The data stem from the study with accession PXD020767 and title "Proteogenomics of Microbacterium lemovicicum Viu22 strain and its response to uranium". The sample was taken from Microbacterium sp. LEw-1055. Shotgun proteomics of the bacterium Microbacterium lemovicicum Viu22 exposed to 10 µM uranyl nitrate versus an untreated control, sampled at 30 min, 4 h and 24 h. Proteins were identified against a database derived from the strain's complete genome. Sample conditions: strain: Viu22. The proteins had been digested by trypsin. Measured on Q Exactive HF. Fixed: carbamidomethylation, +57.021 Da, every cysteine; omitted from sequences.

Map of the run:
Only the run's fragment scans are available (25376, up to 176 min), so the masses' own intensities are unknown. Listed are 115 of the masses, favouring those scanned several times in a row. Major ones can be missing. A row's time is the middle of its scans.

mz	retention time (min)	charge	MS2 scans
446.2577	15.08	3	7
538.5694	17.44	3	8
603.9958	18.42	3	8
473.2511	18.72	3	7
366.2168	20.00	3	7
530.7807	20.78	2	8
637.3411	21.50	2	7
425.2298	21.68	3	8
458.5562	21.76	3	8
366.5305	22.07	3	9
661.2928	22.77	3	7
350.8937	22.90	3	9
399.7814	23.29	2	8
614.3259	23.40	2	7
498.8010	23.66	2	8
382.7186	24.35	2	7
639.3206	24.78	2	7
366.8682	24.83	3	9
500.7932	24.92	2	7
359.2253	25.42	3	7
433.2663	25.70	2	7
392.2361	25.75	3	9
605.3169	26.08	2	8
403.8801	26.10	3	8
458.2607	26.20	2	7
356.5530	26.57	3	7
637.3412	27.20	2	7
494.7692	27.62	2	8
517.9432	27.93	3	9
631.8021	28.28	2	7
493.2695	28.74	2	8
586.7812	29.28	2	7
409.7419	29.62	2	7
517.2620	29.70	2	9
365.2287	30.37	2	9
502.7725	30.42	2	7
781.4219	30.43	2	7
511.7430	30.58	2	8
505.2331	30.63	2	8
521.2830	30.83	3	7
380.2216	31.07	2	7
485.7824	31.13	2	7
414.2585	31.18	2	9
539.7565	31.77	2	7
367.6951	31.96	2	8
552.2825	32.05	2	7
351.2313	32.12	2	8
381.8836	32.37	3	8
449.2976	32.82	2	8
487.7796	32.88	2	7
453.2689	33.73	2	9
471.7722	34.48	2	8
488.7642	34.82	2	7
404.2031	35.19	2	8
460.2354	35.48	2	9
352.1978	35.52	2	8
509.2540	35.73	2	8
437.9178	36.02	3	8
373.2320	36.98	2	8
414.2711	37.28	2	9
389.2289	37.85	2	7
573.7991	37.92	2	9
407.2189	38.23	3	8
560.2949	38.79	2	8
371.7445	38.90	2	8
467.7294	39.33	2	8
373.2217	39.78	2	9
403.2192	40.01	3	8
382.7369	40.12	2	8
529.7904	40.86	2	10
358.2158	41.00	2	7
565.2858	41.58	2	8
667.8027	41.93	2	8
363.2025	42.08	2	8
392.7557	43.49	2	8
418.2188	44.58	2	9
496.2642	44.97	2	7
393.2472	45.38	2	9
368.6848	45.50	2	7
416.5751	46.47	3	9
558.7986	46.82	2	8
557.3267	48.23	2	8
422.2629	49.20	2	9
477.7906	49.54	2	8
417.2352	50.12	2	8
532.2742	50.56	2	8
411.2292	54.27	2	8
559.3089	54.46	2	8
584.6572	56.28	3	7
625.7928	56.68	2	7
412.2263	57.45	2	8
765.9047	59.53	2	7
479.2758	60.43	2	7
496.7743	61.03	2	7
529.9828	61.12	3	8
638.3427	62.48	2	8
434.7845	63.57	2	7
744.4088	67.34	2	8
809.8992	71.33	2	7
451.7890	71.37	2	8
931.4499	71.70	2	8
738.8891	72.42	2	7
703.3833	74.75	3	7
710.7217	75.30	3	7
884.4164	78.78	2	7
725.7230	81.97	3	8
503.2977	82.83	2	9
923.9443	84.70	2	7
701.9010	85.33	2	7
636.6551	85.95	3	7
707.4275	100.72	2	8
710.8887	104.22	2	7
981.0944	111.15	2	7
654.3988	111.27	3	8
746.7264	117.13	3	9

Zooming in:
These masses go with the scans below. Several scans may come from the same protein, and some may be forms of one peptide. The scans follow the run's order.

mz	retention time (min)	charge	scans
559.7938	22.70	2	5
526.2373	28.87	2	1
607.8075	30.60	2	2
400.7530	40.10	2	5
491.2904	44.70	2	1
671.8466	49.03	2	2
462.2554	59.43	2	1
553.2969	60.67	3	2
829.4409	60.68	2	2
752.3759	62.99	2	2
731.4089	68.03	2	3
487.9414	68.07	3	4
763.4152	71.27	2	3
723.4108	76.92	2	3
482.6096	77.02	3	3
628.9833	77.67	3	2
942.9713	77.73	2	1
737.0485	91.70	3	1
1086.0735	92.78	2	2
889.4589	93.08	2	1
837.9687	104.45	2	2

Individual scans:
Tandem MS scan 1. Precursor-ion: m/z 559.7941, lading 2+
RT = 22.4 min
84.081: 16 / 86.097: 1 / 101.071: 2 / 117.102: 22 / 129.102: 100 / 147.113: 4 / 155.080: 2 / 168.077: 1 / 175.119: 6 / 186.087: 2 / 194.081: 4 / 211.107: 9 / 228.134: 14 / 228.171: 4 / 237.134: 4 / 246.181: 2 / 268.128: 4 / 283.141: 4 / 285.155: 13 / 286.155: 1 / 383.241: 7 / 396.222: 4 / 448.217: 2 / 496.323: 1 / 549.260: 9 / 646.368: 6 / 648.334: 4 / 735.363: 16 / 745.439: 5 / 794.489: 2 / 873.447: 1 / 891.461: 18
Candidate sequences:
1. VQGVSVTGSER [99%]
Source protein: Aldehyde dehydrogenase family protein (MTE01_23880, A0A4Y3QP49, Microbacterium testaceum)
Identified fragments: 175.119 (y1 +R); 448.217 (y4 +GSE); 549.260 (y5 +T); 648.334 (y6 +V); 735.363 (y7 +S); 891.461 (y9 +GV); 228.134 (b2 +VQ); 285.155 (b3 +G); 286.155 (y2-H2O); 873.447 (y9-H2O); 211.107 (b2-NH3); 268.128 (b3-NH3); 101.071 (imm Q)

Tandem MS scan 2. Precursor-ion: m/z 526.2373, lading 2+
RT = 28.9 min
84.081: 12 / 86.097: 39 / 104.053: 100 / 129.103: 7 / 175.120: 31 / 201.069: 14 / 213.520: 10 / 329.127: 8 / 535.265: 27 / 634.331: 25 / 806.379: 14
Candidate sequences:
1. MNGDVSAAMR [90%]
Identified fragments: 175.120 (y1 +R); 535.265 (y5); 634.331 (y6 +V); 806.379 (y8 +GD); 104.053 (imm M)

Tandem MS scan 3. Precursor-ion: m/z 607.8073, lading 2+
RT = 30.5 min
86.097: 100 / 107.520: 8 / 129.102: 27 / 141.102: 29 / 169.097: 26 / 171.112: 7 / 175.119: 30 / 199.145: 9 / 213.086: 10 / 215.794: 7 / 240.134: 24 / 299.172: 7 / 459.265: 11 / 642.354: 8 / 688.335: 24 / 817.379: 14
Candidate sequences:
1. GALGVEGGDAAAAR [90%]
Identified fragments: 175.119 (y1 +R); 459.265 (y5); 688.335 (y8 +GGD); 817.379 (y9 +E); 299.172 (b4); 171.112 (int(LG)); 86.097 (imm L/I)

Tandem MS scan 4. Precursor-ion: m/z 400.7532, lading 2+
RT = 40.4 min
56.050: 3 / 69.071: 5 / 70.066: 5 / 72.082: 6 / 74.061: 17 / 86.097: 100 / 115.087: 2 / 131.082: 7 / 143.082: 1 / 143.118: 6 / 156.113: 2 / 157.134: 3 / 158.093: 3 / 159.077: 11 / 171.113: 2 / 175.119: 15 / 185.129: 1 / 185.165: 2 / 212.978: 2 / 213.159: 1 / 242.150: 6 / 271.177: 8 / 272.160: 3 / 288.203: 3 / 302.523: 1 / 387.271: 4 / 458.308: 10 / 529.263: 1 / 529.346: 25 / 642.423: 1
Candidate sequences:
1. TGIAAVIR [99%]
Identified fragments: 175.119 (y1 +R); 288.203 (y2 +I); 387.271 (y3 +V); 458.308 (y4 +A); 529.346 (y5 +A); 642.423 (y6 +I); 159.077 (b2 +TG); 272.160 (b3 +I); 158.093 (y1-NH3); 271.177 (y2-NH3); 74.061 (a1); 131.082 (a2); 115.087 (int(AA-CO)); 143.082 (int(AA)); 143.118 (int(GI-CO)); 157.134 (int(IA-CO)); 171.113 (int(GI)); 185.129 (int(IA)); 185.165 (int(VI-CO)); 213.159 (int(VI)); 242.150 (int(GIA)); 72.082 (imm V); 86.097 (imm L/I)

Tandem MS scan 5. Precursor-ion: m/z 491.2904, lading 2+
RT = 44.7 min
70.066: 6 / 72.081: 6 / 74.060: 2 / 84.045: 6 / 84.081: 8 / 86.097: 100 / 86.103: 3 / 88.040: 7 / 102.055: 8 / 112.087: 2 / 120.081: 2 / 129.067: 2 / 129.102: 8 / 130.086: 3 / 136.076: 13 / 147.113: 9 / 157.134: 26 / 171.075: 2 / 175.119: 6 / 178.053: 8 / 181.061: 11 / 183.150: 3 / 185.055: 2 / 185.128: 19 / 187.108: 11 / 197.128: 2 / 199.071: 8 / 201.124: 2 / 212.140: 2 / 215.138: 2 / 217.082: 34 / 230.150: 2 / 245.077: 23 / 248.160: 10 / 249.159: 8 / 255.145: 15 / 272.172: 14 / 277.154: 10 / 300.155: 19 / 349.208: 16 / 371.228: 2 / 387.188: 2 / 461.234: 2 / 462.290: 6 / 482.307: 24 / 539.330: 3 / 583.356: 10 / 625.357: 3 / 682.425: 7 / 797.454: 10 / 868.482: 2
Candidate sequences:
1. LADVTPIPR [99%]
Identified fragments: 175.119 (y1 +R); 272.172 (y2 +P); 482.307 (y4 +PI); 583.356 (y5 +T); 682.425 (y6 +V); 797.454 (y7 +D); 868.482 (y8 +A); 185.128 (b2 +LA); 300.155 (b3 +D); 255.145 (y2-NH3); 157.134 (a2); 201.124 (int(VT)); 387.188 (int(ADVT)); 70.066 (imm P); 72.081 (imm V); 74.060 (imm T); 86.097 (imm L/I); 88.040 (imm D); 112.087 (imm R-NH3)

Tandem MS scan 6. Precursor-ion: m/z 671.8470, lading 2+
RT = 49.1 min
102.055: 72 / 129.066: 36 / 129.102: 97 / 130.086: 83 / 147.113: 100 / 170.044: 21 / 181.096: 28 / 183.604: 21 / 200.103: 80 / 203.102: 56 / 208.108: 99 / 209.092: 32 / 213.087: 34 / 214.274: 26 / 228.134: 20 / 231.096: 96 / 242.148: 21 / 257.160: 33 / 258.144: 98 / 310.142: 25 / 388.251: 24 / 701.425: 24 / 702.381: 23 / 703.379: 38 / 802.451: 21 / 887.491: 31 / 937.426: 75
Candidate sequences:
1. QPTEADLAELQK [90%]
Identified fragments: 147.113 (y1 +K); 388.251 (y3 +LQ); 701.425 (y6 +LAE); 887.491 (y8 +AD); 129.102 (y1-H2O); 130.086 (y1-NH3); 257.160 (y2-H2O); 258.144 (y2-NH3); 208.108 (b2-H2O); 209.092 (b2-NH3); 310.142 (b3-NH3); 937.426 (b9-H2O); 203.102 (int(TE-CO)); 213.087 (int(TE-H2O)); 231.096 (int(TE)); 242.148 (int(LQ)); 102.055 (imm E)

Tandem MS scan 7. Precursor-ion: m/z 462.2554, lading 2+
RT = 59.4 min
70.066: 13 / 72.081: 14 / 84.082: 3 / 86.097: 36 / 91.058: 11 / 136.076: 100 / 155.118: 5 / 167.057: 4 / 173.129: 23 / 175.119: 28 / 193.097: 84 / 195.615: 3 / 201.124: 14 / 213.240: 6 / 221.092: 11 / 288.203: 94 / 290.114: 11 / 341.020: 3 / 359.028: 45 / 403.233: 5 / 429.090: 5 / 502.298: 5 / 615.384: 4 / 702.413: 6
Candidate sequences: no reliable match

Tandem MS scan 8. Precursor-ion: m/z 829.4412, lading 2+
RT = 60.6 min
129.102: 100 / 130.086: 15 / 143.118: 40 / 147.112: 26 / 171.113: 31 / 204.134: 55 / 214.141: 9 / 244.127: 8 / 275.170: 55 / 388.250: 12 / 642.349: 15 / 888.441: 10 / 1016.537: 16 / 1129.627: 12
Candidate sequences:
1. GLDDKIKNAAEDIAGK [99%]
Identified fragments: 147.112 (y1 +K); 204.134 (y2 +G); 275.170 (y3 +A); 388.250 (y4 +I); 888.441 (y9); 1016.537 (y10 +K); 1129.627 (y11 +I); 171.113 (b2 +GL); 642.349 (b6); 129.102 (y1-H2O); 130.086 (y1-NH3); 143.118 (a2); 244.127 (int(DK))

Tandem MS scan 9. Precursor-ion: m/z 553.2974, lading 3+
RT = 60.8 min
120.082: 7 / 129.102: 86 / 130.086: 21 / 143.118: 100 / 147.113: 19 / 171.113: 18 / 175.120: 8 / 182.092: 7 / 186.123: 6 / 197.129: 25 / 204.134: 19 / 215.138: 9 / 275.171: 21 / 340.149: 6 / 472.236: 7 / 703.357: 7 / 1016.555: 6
Same neutral mass as scan 8, at another charge and at about the same time. Recurring here: that scan's b2, y1, y2 and y3.
Candidate sequences:
1. GLDDKIKNAAEDIAGK [90%]
Identified fragments: 147.113 (y1 +K); 204.134 (y2 +G); 275.171 (y3 +A); 703.357 (y7); 171.113 (b2 +GL); 129.102 (y1-H2O); 130.086 (y1-NH3); 186.123 (y2-H2O); 143.118 (a2); 472.236 (int(LDDK))

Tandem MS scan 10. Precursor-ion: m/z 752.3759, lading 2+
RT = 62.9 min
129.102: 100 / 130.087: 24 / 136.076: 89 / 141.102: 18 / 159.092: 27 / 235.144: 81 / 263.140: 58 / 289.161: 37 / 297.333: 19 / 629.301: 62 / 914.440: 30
Candidate sequences:
1. VYVDLGEVPAGDNR [90%]
Identified fragments: 289.161 (y2 +NR); 629.301 (y6); 914.440 (y9 +GEV); 263.140 (b2 +VY); 235.144 (a2); 136.076 (imm Y)

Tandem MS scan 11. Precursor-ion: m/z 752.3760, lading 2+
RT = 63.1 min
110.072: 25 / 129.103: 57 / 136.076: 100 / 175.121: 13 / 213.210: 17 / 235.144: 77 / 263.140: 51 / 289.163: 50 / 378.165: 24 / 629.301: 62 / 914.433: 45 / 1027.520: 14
Same precursor as scan 10 and at about the same time. Shared peaks include that scan's b2, y2, y6 and y9.
Candidate sequences:
1. VYVDLGEVPAGDNR [90%]
Identified fragments: 175.121 (y1 +R); 289.163 (y2 +N); 629.301 (y6); 914.433 (y9 +GEV); 1027.520 (y10 +L); 263.140 (b2 +VY); 235.144 (a2); 378.165 (int(YVD)); 136.076 (imm Y)

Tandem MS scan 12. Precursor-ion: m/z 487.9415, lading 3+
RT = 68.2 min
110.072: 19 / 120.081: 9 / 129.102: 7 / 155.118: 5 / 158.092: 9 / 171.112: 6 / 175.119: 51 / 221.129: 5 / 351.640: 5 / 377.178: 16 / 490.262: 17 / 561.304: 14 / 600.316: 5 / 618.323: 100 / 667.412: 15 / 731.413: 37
Candidate sequences:
1. KM[Oxidation]ISAALLGALSDR [90%]
Identified fragments: 175.119 (y1 +R); 377.178 (y3 +SD); 490.262 (y4 +L); 561.304 (y5 +A); 618.323 (b6); 731.413 (b7 +L); 158.092 (y1-NH3); 600.316 (b6-H2O); 667.412 (b7-CH4SO); 171.112 (int(LG))

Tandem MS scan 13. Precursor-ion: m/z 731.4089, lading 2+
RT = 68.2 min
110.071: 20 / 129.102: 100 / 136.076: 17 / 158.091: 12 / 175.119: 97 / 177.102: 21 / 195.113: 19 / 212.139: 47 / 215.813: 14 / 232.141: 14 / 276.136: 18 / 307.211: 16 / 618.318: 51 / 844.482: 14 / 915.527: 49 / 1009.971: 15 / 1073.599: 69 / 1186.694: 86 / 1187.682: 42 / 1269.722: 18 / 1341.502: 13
Candidate sequences:
1. KM[Oxidation]ISAALLGALSDR [90%]
Identified fragments: 175.119 (y1 +R); 915.527 (y9); 1073.599 (y11 +SA); 1186.694 (y12 +I); 276.136 (b2 +KM[Oxidation]); 618.318 (b6); 844.482 (b8 +LL); 158.091 (y1-NH3); 1269.722 (y13-CH4SO); 212.139 (b2-CH4SO)

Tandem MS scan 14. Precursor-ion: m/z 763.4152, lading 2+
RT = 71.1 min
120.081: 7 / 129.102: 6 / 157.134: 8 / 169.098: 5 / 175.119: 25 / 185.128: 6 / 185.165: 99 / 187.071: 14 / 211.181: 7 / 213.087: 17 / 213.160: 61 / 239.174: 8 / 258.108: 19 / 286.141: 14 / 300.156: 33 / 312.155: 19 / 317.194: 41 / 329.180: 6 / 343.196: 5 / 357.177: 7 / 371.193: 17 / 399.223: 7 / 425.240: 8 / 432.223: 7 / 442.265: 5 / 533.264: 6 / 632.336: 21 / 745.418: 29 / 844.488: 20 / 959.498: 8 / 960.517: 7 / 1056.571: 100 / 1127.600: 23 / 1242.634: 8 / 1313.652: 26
Candidate sequences:
1. VLADAPDVIVTDAAR [99%]
Identified fragments: 175.119 (y1 +R); 317.194 (y3 +AA); 432.223 (y4 +D); 533.264 (y5 +T); 632.336 (y6 +V); 745.418 (y7 +I); 844.488 (y8 +V); 959.498 (y9 +D); 1056.571 (y10 +P); 1127.600 (y11 +A); 1242.634 (y12 +D); 1313.652 (y13 +A); 213.160 (b2 +VL); 399.223 (b4 +AD); 185.165 (a2); 157.134 (int(LA-CO)); 169.098 (int(AP)); 185.128 (int(LA)); 187.071 (int(AD)); 213.087 (int(PD)); 258.108 (int(ADA)); 300.156 (int(LAD)); 312.155 (int(PDV)); 371.193 (int(LADA)); 425.240 (int(PDVI))

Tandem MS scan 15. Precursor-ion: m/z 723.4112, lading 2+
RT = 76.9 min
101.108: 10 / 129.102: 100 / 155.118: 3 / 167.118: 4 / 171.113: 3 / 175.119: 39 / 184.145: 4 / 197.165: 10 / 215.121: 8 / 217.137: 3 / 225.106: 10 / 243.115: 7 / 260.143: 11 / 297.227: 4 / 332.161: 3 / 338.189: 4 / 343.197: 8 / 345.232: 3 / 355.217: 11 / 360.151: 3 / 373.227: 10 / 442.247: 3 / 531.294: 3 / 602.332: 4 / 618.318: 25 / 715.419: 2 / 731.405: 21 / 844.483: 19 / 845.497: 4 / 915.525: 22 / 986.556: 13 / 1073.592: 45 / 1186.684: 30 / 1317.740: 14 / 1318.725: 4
Against scan 12, the neutral mass is about 15.99 Da lighter. Recurring here: that scan's y1. Moved by the same mass: that scan's b6 to 602.332, b7 to 715.419.
Candidate sequences:
1. KMISAALLGALSDR [99%]
Identified fragments: 175.119 (y1 +R); 618.318 (y6); 731.405 (y7 +L); 844.483 (y8 +L); 915.525 (y9 +A); 986.556 (y10 +A); 1073.592 (y11 +S); 1186.684 (y12 +I); 1317.740 (y13 +M); 260.143 (b2 +KM); 373.227 (b3 +I); 531.294 (b5 +SA); 602.332 (b6 +A); 715.419 (b7 +L); 360.151 (y3-NH3); 243.115 (b2-NH3); 355.217 (b3-H2O); 442.247 (b4-H2O); 101.108 (a1); 345.232 (a3); 171.113 (int(LG)); 332.161 (int(MIS)); 343.197 (int(ISAA))

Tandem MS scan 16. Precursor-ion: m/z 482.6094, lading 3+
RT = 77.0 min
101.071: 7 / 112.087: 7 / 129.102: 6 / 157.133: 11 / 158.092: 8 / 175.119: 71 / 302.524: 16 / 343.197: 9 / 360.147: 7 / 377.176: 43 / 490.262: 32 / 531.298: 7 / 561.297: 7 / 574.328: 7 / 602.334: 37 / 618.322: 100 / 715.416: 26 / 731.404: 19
Same neutral mass as scan 15, in a different charge state and at about the same time. Shared peaks include scan 15's b5, b6, b7, y1, y6 and y7.
Candidate sequences:
1. KMISAALLGALSDR [95%]
Identified fragments: 175.119 (y1 +R); 377.176 (y3 +SD); 490.262 (y4 +L); 561.297 (y5 +A); 618.322 (y6 +G); 731.404 (y7 +L); 531.298 (b5); 602.334 (b6 +A); 715.416 (b7 +L); 158.092 (y1-NH3); 360.147 (y3-NH3); 343.197 (int(ISAA)); 112.087 (imm R-NH3)

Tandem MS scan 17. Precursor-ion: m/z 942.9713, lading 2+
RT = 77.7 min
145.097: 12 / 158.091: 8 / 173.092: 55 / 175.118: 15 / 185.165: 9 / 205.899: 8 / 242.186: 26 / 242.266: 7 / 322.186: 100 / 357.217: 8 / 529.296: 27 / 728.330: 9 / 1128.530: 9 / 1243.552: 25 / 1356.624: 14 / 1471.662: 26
Candidate sequences:
1. TALKDIDADTLGAYDFR [99%]
Identified fragments: 175.118 (y1 +R); 322.186 (y2 +F); 728.330 (y6); 1128.530 (y10); 1243.552 (y11 +D); 1356.624 (y12 +I); 1471.662 (y13 +D); 173.092 (b2 +TA); 529.296 (b5 +LKD); 158.091 (y1-NH3); 145.097 (a2); 242.186 (int(LK))

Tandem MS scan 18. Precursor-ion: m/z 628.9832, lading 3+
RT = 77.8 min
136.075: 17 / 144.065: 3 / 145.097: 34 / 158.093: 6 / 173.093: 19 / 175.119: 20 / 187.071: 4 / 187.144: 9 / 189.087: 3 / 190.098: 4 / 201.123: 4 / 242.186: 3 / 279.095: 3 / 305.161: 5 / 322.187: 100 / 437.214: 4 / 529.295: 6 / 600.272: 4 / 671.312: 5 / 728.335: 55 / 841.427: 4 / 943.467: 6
Same neutral mass as scan 17, at another charge and at about the same time. Recurring here: that scan's b2, b5, y1, y2 and y6.
Candidate sequences:
1. TALKDIDADTLGAYDFR [99%]
Identified fragments: 175.119 (y1 +R); 322.187 (y2 +F); 437.214 (y3 +D); 600.272 (y4 +Y); 671.312 (y5 +A); 728.335 (y6 +G); 841.427 (y7 +L); 173.093 (b2 +TA); 529.295 (b5 +LKD); 943.467 (b9); 158.093 (y1-NH3); 305.161 (y2-NH3); 145.097 (a2); 187.071 (int(DA)); 242.186 (int(LK)); 279.095 (int(YD)); 136.075 (imm Y)

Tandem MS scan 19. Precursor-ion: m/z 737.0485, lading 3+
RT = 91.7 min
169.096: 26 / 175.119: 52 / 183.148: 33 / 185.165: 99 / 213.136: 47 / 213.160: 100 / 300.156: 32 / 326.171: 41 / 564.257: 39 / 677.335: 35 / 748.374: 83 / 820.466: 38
Candidate sequences:
1. IDASSAGPVPLDGPAIALCTAGR [60%]
2. something unlisted [40%]
Identified fragments: 175.119 (y1 +R); 564.257 (y5); 677.335 (y6 +L); 748.374 (y7 +A); 300.156 (b3 +IDA); 326.171 (int(PLD))

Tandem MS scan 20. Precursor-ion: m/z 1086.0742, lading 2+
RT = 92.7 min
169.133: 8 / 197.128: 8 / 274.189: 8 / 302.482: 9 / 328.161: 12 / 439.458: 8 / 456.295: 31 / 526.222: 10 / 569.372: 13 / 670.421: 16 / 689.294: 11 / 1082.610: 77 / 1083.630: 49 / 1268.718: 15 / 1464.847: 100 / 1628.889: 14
Candidate sequences:
1. TDAAGGAYPVSVPVTDTIPALR [90%]
Identified fragments: 456.295 (y4); 569.372 (y5 +I); 670.421 (y6 +T); 1082.610 (y10); 1268.718 (y12 +SV); 1464.847 (y14 +PV); 526.222 (b7-H2O); 689.294 (b8-H2O); 169.133 (int(PV-CO)); 197.128 (int(PV))

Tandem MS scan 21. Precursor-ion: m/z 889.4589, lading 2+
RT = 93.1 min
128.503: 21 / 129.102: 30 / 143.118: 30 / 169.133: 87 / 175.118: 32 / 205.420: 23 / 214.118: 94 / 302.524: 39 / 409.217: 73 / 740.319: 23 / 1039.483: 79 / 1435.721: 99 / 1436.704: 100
Candidate sequences:
1. GGVQPVSIWLSEDYAR via the M+1 peak [90%]
Identified fragments: 175.118 (y1 +R); 409.217 (y3 +YA); 740.319 (y6 +SED); 1039.483 (y8 +WL); 1435.721 (y12); 214.118 (b3 +GGV)

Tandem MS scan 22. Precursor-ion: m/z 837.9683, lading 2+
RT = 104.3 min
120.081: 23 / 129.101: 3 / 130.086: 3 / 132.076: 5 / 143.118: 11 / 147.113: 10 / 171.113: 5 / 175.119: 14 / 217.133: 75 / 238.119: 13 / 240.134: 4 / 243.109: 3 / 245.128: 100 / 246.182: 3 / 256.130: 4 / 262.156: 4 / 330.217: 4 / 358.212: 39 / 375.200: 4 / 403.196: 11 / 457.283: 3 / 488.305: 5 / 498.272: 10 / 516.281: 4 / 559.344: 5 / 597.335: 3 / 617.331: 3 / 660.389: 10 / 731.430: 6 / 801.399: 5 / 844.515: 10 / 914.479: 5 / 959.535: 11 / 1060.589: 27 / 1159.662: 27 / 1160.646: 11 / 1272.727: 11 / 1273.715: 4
Candidate sequences:
1. GTPFIVTDLATAELVK [98%]
Source protein: UDP-glucose 6-dehydrogenase (PWF71_09645, A0AAJ5SEJ2, Microbacterium maritypicum)
Identified fragments: 147.113 (y1 +K); 246.182 (y2 +V); 488.305 (y4 +EL); 559.344 (y5 +A); 660.389 (y6 +T); 731.430 (y7 +A); 844.515 (y8 +L); 959.535 (y9 +D); 1060.589 (y10 +T); 1159.662 (y11 +V); 1272.727 (y12 +I); 256.130 (b3 +GTP); 403.196 (b4 +F); 516.281 (b5 +I); 129.101 (y1-H2O); 130.086 (y1-NH3); 238.119 (b3-H2O); 498.272 (b5-H2O); 597.335 (b6-H2O); 375.200 (a4); 358.212 (int(PFI)); 457.283 (int(PFIV)); 120.081 (imm F)

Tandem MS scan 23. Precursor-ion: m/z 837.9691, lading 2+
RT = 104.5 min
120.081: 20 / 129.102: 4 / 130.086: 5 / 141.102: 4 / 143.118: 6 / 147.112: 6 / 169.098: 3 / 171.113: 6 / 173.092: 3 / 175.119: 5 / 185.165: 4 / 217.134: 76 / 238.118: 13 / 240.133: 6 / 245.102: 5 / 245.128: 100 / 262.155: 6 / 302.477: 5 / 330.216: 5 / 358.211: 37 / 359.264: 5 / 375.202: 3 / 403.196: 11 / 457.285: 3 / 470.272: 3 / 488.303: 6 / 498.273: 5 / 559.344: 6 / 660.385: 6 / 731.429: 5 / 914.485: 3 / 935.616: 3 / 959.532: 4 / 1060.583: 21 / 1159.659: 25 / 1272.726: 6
Same precursor as scan 22 and at about the same time. Recurring here: scan 22's y4, y5, y6, y7, y9, y10, y11 and y12.
Candidate sequences:
1. GTPFIVTDLATAELVK [98%]
Source protein: UDP-glucose 6-dehydrogenase (PWF71_09645, A0AAJ5SEJ2, Microbacterium maritypicum)
Identified fragments: 147.112 (y1 +K); 359.264 (y3 +LV); 488.303 (y4 +E); 559.344 (y5 +A); 660.385 (y6 +T); 731.429 (y7 +A); 959.532 (y9 +DL); 1060.583 (y10 +T); 1159.659 (y11 +V); 1272.726 (y12 +I); 403.196 (b4); 129.102 (y1-H2O); 130.086 (y1-NH3); 238.118 (b3-H2O); 498.273 (b5-H2O); 375.202 (a4); 358.211 (int(PFI)); 120.081 (imm F)

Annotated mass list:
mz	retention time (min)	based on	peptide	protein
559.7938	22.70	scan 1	VQGVSVTGSER	Aldehyde dehydrogenase family protein (A0A4Y3QP49)
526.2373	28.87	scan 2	MNGDVSAAMR	-
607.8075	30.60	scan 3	GALGVEGGDAAAAR	-
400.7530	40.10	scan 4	TGIAAVIR	-
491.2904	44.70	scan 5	LADVTPIPR	-
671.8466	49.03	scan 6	QPTEADLAELQK	-
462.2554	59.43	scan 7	unlabelled	-
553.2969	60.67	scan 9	GLDDKIKNAAEDIAGK	-
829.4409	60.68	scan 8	GLDDKIKNAAEDIAGK	-
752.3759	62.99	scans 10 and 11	VYVDLGEVPAGDNR	-
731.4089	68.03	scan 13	KM[Oxidation]ISAALLGALSDR	-
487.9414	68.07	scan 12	KM[Oxidation]ISAALLGALSDR	-
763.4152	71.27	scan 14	VLADAPDVIVTDAAR	-
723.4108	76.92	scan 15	KMISAALLGALSDR	-
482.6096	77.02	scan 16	KMISAALLGALSDR	-
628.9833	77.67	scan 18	TALKDIDADTLGAYDFR	-
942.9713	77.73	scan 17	TALKDIDADTLGAYDFR	-
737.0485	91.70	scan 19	IDASSAGPVPLDGPAIALCTAGR (uncertain)	-
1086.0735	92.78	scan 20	TDAAGGAYPVSVPVTDTIPALR	-
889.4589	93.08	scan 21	GGVQPVSIWLSEDYAR via the M+1 peak	-
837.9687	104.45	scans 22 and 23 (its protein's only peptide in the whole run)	GTPFIVTDLATAELVK	UDP-glucose 6-dehydrogenase (A0AAJ5SEJ2) (rests on one peptide)